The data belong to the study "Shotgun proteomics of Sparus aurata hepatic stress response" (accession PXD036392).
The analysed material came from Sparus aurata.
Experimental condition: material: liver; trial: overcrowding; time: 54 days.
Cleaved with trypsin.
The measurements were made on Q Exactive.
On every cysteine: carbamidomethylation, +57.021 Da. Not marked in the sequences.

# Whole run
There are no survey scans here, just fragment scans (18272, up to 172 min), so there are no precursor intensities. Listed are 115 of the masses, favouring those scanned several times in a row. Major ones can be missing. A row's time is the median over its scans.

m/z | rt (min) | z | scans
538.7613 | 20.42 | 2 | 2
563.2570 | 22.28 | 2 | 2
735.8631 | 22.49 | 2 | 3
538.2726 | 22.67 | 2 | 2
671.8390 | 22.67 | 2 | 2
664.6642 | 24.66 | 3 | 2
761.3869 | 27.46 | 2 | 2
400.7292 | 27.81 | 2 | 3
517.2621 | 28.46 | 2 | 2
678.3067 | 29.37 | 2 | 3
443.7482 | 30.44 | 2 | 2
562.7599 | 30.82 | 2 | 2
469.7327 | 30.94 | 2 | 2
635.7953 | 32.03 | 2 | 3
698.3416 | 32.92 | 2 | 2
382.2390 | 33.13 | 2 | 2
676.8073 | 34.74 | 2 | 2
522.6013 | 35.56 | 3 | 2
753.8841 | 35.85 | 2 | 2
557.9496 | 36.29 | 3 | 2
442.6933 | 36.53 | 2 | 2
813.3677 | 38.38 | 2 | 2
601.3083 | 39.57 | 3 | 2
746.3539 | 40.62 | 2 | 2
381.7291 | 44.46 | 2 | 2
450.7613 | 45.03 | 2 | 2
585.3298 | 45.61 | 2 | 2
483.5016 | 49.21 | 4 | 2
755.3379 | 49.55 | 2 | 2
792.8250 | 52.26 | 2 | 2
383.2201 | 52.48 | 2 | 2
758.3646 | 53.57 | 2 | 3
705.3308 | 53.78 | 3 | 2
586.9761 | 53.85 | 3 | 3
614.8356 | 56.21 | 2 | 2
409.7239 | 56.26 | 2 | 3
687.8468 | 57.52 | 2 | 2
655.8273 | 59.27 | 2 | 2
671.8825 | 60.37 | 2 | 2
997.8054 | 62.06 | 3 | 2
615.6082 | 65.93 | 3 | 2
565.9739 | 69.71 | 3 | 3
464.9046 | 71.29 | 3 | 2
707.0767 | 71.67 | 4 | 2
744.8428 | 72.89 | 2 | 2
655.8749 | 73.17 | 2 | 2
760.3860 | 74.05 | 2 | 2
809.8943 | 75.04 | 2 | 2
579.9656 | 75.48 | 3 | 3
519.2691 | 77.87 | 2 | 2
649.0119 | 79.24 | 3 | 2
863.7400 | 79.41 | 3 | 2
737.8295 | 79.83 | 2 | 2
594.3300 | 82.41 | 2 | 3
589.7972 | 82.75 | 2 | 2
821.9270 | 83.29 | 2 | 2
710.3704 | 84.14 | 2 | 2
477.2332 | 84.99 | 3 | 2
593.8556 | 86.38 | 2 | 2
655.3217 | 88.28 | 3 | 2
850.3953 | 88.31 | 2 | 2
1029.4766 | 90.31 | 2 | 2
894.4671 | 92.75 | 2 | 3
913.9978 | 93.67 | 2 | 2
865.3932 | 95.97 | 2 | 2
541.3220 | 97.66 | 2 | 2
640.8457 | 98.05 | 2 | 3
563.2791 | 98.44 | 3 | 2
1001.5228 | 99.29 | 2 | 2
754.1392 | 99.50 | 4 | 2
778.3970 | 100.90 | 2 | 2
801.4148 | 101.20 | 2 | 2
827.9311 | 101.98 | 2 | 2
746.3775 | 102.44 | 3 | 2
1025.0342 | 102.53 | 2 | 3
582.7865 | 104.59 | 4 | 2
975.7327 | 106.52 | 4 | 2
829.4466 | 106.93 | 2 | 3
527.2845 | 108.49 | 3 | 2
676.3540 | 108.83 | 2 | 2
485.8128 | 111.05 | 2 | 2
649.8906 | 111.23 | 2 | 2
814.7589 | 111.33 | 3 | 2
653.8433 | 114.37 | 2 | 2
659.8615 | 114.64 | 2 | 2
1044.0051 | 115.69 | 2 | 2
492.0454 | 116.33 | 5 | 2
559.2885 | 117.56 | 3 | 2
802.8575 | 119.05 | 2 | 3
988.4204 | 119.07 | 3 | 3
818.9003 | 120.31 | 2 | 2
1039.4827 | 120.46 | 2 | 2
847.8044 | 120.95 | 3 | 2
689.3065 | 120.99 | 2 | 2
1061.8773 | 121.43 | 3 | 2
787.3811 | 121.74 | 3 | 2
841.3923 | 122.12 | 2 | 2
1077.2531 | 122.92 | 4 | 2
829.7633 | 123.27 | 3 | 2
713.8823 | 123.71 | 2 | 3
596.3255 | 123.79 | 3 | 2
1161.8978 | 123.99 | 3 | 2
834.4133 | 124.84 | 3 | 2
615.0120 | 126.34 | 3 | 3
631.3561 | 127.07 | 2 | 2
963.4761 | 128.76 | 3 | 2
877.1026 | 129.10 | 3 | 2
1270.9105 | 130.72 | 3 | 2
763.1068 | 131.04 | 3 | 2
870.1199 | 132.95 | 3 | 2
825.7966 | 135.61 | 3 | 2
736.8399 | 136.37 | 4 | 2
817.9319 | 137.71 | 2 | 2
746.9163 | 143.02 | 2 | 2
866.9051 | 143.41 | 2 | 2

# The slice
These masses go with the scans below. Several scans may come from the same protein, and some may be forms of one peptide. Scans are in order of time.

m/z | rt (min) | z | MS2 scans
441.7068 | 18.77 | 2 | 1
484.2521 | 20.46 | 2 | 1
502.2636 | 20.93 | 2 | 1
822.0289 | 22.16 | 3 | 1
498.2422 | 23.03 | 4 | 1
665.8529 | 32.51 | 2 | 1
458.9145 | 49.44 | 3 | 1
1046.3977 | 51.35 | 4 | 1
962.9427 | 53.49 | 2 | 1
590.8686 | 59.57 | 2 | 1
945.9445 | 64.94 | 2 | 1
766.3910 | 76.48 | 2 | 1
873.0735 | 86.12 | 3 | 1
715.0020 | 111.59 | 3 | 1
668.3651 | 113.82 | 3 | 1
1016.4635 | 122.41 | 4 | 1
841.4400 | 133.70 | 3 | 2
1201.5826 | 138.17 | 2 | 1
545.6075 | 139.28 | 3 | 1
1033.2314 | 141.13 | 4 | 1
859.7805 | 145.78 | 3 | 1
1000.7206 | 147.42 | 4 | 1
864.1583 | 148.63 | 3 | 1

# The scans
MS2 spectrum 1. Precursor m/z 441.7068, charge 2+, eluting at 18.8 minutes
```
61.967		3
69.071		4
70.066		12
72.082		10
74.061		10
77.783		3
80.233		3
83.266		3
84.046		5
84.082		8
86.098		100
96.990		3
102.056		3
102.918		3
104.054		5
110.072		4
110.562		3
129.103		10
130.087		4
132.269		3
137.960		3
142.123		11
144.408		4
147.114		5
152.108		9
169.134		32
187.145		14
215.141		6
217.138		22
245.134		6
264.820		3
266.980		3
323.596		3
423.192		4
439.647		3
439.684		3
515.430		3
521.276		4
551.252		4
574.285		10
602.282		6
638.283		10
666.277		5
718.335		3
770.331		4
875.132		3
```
Assignment: IMSQM(ox)EK
Confidence: confident, 98%
Other contenders: -
Ions assigned:
m/z 147.114: y1
m/z 423.192: y3
m/z 551.252: y4
m/z 638.283: y5
m/z 245.134: b2
m/z 129.103: y1-H2O
m/z 130.087: y1-NH3
m/z 574.285: y5-CH4SO
m/z 217.138: a2
m/z 84.046: imm E-H2O
m/z 84.082: imm K-NH3
m/z 86.098: imm L/I
m/z 102.056: imm E
m/z 104.054: imm M

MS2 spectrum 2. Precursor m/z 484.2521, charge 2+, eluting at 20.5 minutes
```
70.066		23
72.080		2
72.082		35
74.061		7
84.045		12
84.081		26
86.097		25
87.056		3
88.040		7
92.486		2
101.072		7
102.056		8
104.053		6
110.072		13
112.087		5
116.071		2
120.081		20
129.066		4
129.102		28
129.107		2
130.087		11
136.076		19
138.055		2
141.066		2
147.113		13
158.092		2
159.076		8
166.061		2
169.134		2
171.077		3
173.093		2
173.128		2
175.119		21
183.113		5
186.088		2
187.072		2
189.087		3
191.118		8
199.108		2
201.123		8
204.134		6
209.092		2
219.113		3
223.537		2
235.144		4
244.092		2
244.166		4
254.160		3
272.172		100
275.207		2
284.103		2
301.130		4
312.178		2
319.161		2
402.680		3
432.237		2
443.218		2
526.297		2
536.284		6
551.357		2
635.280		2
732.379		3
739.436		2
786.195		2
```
Assignment: unknown

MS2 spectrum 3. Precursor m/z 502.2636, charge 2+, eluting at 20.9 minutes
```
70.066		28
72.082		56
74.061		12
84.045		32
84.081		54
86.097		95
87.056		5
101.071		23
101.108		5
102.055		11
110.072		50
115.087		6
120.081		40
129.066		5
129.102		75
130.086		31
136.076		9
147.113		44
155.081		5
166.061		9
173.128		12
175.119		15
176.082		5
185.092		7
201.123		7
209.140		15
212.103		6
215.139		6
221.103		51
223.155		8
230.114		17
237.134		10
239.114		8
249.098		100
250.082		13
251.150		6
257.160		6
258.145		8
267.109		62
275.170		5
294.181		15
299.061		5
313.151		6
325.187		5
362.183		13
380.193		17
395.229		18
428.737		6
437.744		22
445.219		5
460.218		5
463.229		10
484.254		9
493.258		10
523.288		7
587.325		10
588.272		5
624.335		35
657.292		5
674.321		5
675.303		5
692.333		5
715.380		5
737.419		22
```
Assignment: EHITQTFK
Confidence: confident, 99%
Other contenders: -
Ions assigned:
m/z 147.113: y1
m/z 294.181: y2
m/z 395.229: y3
m/z 523.288: y4
m/z 624.335: y5
m/z 737.419: y6
m/z 437.744: y7++
m/z 267.109: b2
m/z 380.193: b3
m/z 129.102: y1-H2O
m/z 130.086: y1-NH3
m/z 428.737: y7-H2O++
m/z 249.098: b2-H2O
m/z 362.183: b3-H2O
m/z 463.229: b4-H2O
m/z 692.333: b6-H2O
m/z 102.055: a1
m/z 239.114: a2
m/z 493.258: parent-H2O++
m/z 212.103: internal TQ-H2O
m/z 215.139: internal IT
m/z 223.155: internal HI-CO
m/z 230.114: internal TQ
m/z 251.150: internal HI
m/z 74.061: imm T
m/z 84.045: imm E-H2O
m/z 84.081: imm K-NH3
m/z 86.097: imm L/I
m/z 101.071: imm Q
m/z 101.108: imm K
m/z 110.072: imm H
m/z 120.081: imm F

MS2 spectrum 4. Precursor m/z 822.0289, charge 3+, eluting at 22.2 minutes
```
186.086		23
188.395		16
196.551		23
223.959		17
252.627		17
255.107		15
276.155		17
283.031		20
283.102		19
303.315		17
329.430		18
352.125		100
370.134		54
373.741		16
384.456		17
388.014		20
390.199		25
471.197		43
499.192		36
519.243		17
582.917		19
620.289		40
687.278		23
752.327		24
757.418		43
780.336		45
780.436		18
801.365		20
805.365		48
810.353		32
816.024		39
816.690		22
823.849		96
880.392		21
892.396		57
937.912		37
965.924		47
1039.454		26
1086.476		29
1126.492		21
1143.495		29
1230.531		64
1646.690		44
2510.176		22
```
Assignment: none found

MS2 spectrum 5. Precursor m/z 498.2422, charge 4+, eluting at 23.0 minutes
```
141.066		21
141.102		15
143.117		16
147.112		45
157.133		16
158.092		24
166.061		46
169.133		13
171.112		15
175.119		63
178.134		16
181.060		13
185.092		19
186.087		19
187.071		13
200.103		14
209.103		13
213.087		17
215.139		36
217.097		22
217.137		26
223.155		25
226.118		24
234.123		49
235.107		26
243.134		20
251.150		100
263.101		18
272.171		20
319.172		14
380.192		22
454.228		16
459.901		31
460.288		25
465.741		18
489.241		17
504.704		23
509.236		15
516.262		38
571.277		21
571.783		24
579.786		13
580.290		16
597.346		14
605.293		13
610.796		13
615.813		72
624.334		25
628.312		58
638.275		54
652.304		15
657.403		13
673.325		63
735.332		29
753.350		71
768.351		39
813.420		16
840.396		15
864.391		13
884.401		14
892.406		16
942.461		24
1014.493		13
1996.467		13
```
Assignment: LHEEEPPQNMRPGAAGEK
Confidence: fairly confident, 90%
Other contenders: -
Ions assigned:
m/z 147.112: y1
m/z 579.786: y11++
m/z 628.312: y12++
m/z 251.150: b2
m/z 380.192: b3
m/z 509.236: b4
m/z 638.275: b5
m/z 735.332: b6
m/z 571.277: y11-NH3++
m/z 223.155: a2
m/z 200.103: internal GAA
m/z 226.118: internal PGA
m/z 571.783: y11-NH3++ isotope
m/z 580.290: y11++ isotope
Probable second peptide in the scan: LHNAIESEHTLAR (3+), giving y1 175.119, y4 460.288, y5 597.346, y7 813.420, y8 942.461

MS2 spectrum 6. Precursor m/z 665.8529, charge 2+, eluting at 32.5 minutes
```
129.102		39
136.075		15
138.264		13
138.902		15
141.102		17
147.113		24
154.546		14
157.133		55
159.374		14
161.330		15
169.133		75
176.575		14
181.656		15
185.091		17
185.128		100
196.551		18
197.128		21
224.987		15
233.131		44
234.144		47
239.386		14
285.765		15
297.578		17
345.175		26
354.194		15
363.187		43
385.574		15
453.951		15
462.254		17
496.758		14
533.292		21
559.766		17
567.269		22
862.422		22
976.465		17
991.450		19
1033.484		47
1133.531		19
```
Assignment: LALGNNSQAVESK
Confidence: confident, 99%
Other contenders: -
Ions assigned:
m/z 147.113: y1
m/z 234.144: y2
m/z 363.187: y3
m/z 462.254: y4
m/z 533.292: y5
m/z 862.422: y8
m/z 976.465: y9
m/z 1033.484: y10
m/z 185.128: b2
m/z 129.102: y1-H2O
m/z 345.175: y3-H2O
m/z 157.133: a2

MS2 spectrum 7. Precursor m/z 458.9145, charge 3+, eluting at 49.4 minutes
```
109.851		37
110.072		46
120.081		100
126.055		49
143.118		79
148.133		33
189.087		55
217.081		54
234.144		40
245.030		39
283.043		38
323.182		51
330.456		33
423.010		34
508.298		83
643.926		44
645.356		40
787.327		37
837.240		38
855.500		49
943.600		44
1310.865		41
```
Assignment: SEFGVPLHHVPR
Confidence: fairly confident, 90%
Other contenders: -
Ions assigned:
m/z 508.298: y4
m/z 645.356: y5
m/z 323.182: y5++
m/z 855.500: y7
m/z 217.081: b2
m/z 189.087: a2
m/z 110.072: imm H
m/z 120.081: imm F

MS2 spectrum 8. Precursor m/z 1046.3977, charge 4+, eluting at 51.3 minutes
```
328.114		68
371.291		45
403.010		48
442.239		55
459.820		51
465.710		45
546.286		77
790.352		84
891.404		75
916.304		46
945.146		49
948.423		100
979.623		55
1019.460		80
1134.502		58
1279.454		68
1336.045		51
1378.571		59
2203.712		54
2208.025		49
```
Assignment: DTEGEEEEEEEEEAEEKGEHDEDTDEDAGTEDNGEVK
Confidence: tentative, 60%
Other contenders: -
Ions assigned:
m/z 546.286: y5
m/z 790.352: y7
m/z 891.404: y8
m/z 948.423: y9
m/z 1019.460: y10
m/z 1378.571: y13
m/z 465.710: y9-H2O++
m/z 328.114: b3-H2O

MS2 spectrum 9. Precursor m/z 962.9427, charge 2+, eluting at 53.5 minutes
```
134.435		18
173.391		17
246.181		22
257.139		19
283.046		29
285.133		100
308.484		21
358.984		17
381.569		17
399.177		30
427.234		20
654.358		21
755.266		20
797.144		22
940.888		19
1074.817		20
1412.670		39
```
Assignment: FHNNPQQSYSAEFEVK
Confidence: fairly confident, 90%
Other contenders: -
Ions assigned:
m/z 246.181: y2
m/z 1412.670: y12
m/z 285.133: b2
m/z 399.177: b3
m/z 257.139: a2

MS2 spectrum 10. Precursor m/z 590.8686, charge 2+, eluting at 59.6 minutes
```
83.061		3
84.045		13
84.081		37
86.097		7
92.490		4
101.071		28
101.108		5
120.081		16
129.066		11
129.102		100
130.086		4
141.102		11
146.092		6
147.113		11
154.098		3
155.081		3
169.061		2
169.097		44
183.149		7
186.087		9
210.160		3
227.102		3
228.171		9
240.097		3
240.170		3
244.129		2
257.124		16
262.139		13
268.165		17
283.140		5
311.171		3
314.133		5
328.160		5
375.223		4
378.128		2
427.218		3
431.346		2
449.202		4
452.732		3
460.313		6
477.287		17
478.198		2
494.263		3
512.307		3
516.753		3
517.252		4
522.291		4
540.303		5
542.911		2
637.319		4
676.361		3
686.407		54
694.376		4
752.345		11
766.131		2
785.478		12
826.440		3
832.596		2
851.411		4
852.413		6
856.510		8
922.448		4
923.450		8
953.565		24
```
Assignment: KVPAVPESLLK
Confidence: confident, 99%
Other contenders: -
Ions assigned:
m/z 147.113: y1
m/z 460.313: y4
m/z 686.407: y6
m/z 785.478: y7
m/z 856.510: y8
m/z 953.565: y9
m/z 477.287: y9++
m/z 228.171: b2
m/z 129.102: y1-H2O
m/z 130.086: y1-NH3
m/z 210.160: b2-H2O
m/z 101.108: a1
m/z 268.165: internal VPA
m/z 314.133: internal PES
m/z 427.218: internal PESL
m/z 494.263: internal PAVPE
m/z 540.303: internal PESLL
m/z 84.045: imm E-H2O
m/z 84.081: imm K-NH3
m/z 86.097: imm L/I

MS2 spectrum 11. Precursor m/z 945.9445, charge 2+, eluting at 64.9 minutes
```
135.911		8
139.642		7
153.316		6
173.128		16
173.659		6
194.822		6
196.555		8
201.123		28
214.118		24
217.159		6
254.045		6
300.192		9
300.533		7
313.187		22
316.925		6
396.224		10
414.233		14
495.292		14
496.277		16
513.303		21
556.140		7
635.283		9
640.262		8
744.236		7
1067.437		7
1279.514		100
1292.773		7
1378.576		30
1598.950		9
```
Assignment: SIVNVVPDSSEETEEEK
Confidence: fairly confident, 90%
Other contenders: -
Ions assigned:
m/z 635.283: y5
m/z 1067.437: y9
m/z 1279.514: y11
m/z 640.262: y11++
m/z 1378.576: y12
m/z 201.123: b2
m/z 300.192: b3
m/z 414.233: b4
m/z 513.303: b5
m/z 396.224: b4-H2O
m/z 495.292: b5-H2O
m/z 496.277: b5-NH3
m/z 173.128: a2
m/z 214.118: internal VN
m/z 313.187: internal VNV

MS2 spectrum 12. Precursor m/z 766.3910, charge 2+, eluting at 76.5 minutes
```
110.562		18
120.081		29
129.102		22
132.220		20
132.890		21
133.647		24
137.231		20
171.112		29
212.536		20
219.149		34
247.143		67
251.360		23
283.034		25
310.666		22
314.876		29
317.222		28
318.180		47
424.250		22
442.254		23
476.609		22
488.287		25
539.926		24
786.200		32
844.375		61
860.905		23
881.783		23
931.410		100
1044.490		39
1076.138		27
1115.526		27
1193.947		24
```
Assignment: VFAVAISPDQEEAR
Confidence: fairly confident, 90%
Other contenders: -
Ions assigned:
m/z 844.375: y7
m/z 931.410: y8
m/z 1044.490: y9
m/z 1115.526: y10
m/z 247.143: b2
m/z 318.180: b3
m/z 488.287: b5
m/z 219.149: a2
m/z 171.112: internal AV
m/z 120.081: imm F

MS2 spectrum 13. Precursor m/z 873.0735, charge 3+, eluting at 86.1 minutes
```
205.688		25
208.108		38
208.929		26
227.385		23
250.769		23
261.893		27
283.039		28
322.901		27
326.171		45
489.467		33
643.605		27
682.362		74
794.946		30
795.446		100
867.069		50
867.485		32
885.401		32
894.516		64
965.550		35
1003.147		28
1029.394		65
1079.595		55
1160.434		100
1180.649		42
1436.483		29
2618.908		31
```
Assignment: QPSMTDRDDMPYTNAVIHEIQR
Confidence: fairly confident, 90%
Other contenders: -
Ions assigned:
m/z 682.362: y5
m/z 795.446: y6
m/z 894.516: y7
m/z 965.550: y8
m/z 1079.595: y9
m/z 1180.649: y10
m/z 208.108: b2-H2O
m/z 1029.394: b9-NH3
m/z 1160.434: b10-NH3
m/z 867.069: parent-H2O+++

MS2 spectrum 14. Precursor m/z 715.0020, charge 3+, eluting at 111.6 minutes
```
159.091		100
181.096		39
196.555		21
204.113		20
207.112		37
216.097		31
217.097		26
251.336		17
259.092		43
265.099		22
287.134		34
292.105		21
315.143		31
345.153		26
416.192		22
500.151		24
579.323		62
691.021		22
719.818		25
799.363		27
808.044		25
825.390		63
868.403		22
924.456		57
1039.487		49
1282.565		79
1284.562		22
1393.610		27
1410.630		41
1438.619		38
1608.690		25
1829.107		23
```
Assignment: FSQALWQNEDVMDEFKR
Confidence: fairly confident, 90%
Other contenders: -
Ions assigned:
m/z 579.323: y4
m/z 825.390: y6
m/z 924.456: y7
m/z 1039.487: y8
m/z 1282.565: y10
m/z 1410.630: y11
m/z 1393.610: y11-NH3
m/z 217.097: b2-H2O
m/z 345.153: b3-H2O
m/z 416.192: b4-H2O
m/z 207.112: a2
m/z 216.097: internal SQ
m/z 287.134: internal SQA
m/z 315.143: internal WQ
m/z 159.091: imm W

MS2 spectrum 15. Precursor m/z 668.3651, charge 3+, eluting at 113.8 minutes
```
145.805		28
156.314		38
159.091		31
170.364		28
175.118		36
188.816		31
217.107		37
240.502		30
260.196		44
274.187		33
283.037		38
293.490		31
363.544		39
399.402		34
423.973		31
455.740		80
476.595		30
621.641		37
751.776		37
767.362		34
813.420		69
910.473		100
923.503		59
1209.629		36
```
Assignment: PLVIEEIEVAPPQANEVR
Confidence: fairly confident, 90%
Other contenders: -
Ions assigned:
m/z 175.118: y1
m/z 274.187: y2
m/z 813.420: y7
m/z 910.473: y8
m/z 455.740: y8++
m/z 1209.629: y11
m/z 923.503: b8

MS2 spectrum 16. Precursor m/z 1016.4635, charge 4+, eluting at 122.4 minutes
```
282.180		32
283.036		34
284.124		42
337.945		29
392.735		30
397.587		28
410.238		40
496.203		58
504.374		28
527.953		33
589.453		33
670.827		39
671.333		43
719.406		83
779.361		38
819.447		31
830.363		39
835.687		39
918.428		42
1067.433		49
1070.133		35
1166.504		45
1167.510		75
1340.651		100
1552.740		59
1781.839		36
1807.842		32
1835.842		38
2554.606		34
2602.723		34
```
Assignment: VNSHYDSTYVFENDFPALQPDAPDPGSDQHPLFQSK
Confidence: tentative, 60%
Other contenders: -
Ions assigned:
m/z 719.406: y6
m/z 1340.651: y12
m/z 670.827: y12++
m/z 1552.740: y14
m/z 1835.842: y17
m/z 918.428: y17++
m/z 1067.433: b9
m/z 1166.504: b10
m/z 284.124: b3-NH3
m/z 282.180: internal PAL
m/z 410.238: internal PALQ
m/z 496.203: internal PDAPD
m/z 671.333: y12++ isotope

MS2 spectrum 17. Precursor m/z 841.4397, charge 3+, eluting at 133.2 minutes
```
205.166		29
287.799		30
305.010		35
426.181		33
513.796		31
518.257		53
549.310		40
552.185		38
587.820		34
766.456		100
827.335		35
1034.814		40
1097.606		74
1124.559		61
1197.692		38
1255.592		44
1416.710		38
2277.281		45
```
Assignment: RLPALTNPYAVAMTSYALAQENK
Confidence: fairly confident, 90%
Other contenders: -
Ions assigned:
m/z 518.257: y4
m/z 1124.559: y10
m/z 1255.592: y11
m/z 766.456: b7
m/z 513.796: b9++
m/z 1097.606: b10
m/z 549.310: b10++

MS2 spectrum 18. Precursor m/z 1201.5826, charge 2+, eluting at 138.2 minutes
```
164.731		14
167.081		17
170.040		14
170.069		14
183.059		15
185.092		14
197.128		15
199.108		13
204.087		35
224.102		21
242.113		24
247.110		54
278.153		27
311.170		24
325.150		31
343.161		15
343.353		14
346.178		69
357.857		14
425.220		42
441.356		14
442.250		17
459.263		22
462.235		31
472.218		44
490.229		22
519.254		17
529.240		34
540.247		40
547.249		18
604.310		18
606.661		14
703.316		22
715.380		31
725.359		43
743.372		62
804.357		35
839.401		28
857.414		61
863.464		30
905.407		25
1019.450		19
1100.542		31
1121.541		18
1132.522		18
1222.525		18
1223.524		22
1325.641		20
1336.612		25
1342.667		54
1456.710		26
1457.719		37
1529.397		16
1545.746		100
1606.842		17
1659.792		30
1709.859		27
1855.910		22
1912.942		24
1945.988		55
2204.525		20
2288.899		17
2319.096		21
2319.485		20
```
Assignment: unassigned

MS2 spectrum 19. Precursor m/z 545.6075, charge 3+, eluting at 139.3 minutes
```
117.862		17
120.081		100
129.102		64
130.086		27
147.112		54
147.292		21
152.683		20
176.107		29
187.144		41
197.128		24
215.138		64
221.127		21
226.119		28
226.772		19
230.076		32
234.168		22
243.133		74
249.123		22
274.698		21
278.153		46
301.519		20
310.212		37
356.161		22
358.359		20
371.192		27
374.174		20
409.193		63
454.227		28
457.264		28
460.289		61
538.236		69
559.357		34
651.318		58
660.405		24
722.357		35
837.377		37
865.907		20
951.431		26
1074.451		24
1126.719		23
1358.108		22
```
Assignment: LTLEQVNDAIEMMK
Confidence: confident, 99%
Other contenders: -
Ions assigned:
m/z 147.112: y1
m/z 278.153: y2
m/z 409.193: y3
m/z 538.236: y4
m/z 651.318: y5
m/z 722.357: y6
m/z 837.377: y7
m/z 951.431: y8
m/z 215.138: b2
m/z 457.264: b4
m/z 129.102: y1-H2O
m/z 130.086: y1-NH3
m/z 197.128: b2-H2O
m/z 310.212: b3-H2O
m/z 187.144: a2
m/z 230.076: internal ND
m/z 243.133: internal LE
m/z 356.161: internal IEM-H2O
m/z 371.192: internal LEQ
m/z 374.174: internal IEM

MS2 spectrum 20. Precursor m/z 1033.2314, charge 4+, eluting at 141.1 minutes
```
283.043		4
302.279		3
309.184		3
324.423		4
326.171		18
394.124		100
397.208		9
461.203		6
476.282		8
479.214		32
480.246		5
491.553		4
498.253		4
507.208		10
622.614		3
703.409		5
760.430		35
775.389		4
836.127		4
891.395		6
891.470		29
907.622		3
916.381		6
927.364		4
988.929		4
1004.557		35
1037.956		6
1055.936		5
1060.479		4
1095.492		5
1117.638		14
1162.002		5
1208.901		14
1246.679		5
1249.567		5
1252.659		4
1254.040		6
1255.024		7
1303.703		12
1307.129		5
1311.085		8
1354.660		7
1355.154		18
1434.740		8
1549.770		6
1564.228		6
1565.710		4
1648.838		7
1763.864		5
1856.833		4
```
Assignment: YDDIPVEATGSNCPPHIESFHDVDMGEIIMGNITLSR
Confidence: fairly confident, 90%
Other contenders: -
Ions assigned:
m/z 476.282: y4
m/z 703.409: y6
m/z 760.430: y7
m/z 891.470: y8
m/z 1004.557: y9
m/z 1117.638: y10
m/z 1246.679: y11
m/z 1303.703: y12
m/z 1434.740: y13
m/z 1549.770: y14
m/z 775.389: y14++
m/z 1648.838: y15
m/z 1763.864: y16
m/z 1354.660: y24++
m/z 394.124: b3
m/z 507.208: b4
m/z 479.214: a4
m/z 326.171: internal DIP
m/z 397.208: internal PVEA
m/z 498.253: internal PVEAT
m/z 1355.154: y24++ isotope

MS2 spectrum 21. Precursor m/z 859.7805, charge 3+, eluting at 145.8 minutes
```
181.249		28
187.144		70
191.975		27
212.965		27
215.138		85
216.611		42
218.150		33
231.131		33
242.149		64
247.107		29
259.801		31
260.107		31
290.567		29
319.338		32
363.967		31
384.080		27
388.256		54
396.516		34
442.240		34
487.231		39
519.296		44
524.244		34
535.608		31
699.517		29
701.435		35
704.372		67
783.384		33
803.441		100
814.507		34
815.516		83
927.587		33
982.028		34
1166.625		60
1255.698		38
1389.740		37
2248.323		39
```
Assignment: TLLQFVGTSTFSEYTVVNAMAVAK
Confidence: fairly confident, 90%
Other contenders: -
Ions assigned:
m/z 218.150: y2
m/z 388.256: y4
m/z 519.296: y5
m/z 704.372: y7
m/z 803.441: y8
m/z 1166.625: y11
m/z 215.138: b2
m/z 187.144: a2
m/z 242.149: internal AVA

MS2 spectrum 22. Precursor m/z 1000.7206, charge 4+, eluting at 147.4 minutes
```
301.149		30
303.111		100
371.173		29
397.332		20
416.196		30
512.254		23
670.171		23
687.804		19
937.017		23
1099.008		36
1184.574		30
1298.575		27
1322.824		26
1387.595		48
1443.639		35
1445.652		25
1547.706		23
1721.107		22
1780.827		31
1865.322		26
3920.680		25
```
Assignment: GNMILATLNSVLNDESMWETPHTFNPQHFLDQDGK
Confidence: tentative, 60%
Other contenders: -
Ions assigned:
m/z 1184.574: y10
m/z 1780.827: y15
m/z 1099.008: y18++
m/z 1443.639: y24++
m/z 303.111: b3
m/z 416.196: b4
m/z 301.149: y3-H2O
m/z 512.254: b5-NH3

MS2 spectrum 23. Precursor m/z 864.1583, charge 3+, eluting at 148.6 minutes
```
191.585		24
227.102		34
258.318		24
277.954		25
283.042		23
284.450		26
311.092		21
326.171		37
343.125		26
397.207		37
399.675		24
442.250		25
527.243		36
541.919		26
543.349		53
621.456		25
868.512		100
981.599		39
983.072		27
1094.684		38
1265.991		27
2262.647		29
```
Assignment: SDASIAIEIVTPEGIILPLDPVSLK
Confidence: tentative, 60%
Other contenders: -
Ions assigned:
m/z 543.349: y5
m/z 868.512: y8
m/z 981.599: y9
m/z 1094.684: y10
m/z 343.125: b4-H2O
m/z 527.243: b6-H2O
m/z 227.102: internal PE
m/z 326.171: internal PLD
m/z 397.207: internal PEGI

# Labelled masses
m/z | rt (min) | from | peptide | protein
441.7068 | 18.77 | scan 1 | IMSQM(ox)EK | GOT1
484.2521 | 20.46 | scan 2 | no label | -
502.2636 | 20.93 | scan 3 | EHITQTFK | Complement C3-like (A0A671YQN5)
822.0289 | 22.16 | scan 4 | no label | -
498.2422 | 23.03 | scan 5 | LHEEEPPQNMRPGAAGEK | EIF2A
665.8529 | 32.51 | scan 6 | LALGNNSQAVESK | RELCH
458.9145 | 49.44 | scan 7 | SEFGVPLHHVPR | Trans-1,2-dihydrobenzene-1,2-diol dehydrogenase (A0A671VNL1)
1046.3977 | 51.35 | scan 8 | DTEGEEEEEEEEEAEEKGEHDEDTDEDAGTEDNGEVK (uncertain) | Calreticulin (A0A671Y4D4), if the peptide is right
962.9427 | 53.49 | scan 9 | FHNNPQQSYSAEFEVK | Complement C3-like (A0A671YQN5)
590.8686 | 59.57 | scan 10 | KVPAVPESLLK | RPL7
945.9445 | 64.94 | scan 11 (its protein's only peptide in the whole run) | SIVNVVPDSSEETEEEK | CDC37 (rests on one peptide)
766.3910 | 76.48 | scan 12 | VFAVAISPDQEEAR | COL6A1
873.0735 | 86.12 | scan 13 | QPSMTDRDDMPYTNAVIHEIQR | Cytochrome P450 2J6-like (A0A671W4Q3)
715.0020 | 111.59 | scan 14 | FSQALWQNEDVMDEFKR | dhrs4
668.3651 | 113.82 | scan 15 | PLVIEEIEVAPPQANEVR | Alcohol dehydrogenase 1-like (A0A671WYC0)
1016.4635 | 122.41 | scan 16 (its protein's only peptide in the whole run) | VNSHYDSTYVFENDFPALQPDAPDPGSDQHPLFQSK (uncertain) | GALT, if the peptide is right (rests on one peptide)
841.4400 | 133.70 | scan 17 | RLPALTNPYAVAMTSYALAQENK | Complement C3-like (A0A671YQN5)
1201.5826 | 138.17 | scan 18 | no label | -
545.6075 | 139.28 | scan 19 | LTLEQVNDAIEMMK | Alcohol dehydrogenase 1-like (A0A671WYC0)
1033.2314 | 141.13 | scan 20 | YDDIPVEATGSNCPPHIESFHDVDMGEIIMGNITLSR | RNA helicase (A0A671TVN7)
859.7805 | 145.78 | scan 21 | TLLQFVGTSTFSEYTVVNAMAVAK | Alcohol dehydrogenase 1-like (A0A671WYC0)
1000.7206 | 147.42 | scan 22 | GNMILATLNSVLNDESMWETPHTFNPQHFLDQDGK (uncertain) | a variant or close relative of Cytochrome P450 2J6-like (A0A671W4Q3), if the peptide is right
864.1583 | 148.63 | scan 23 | SDASIAIEIVTPEGIILPLDPVSLK (uncertain) | Complement C3-like (A0A671YQN5), if the peptide is right

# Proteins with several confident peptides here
- Scans 3, 9 and 17: 3 peptides of Complement C3-like (LOC115582874, A0A671YQN5). These scans cover residues 217-232, 311-318 and 1176-1198 of its 1660 residues. Scan 23 may belong here too.
- Scans 15, 19 and 21: 3 peptides of Alcohol dehydrogenase 1-like (LOC115566408, A0A671WYC0). These scans cover residues 51-68, 169-192 and 382-395 of its 409 residues.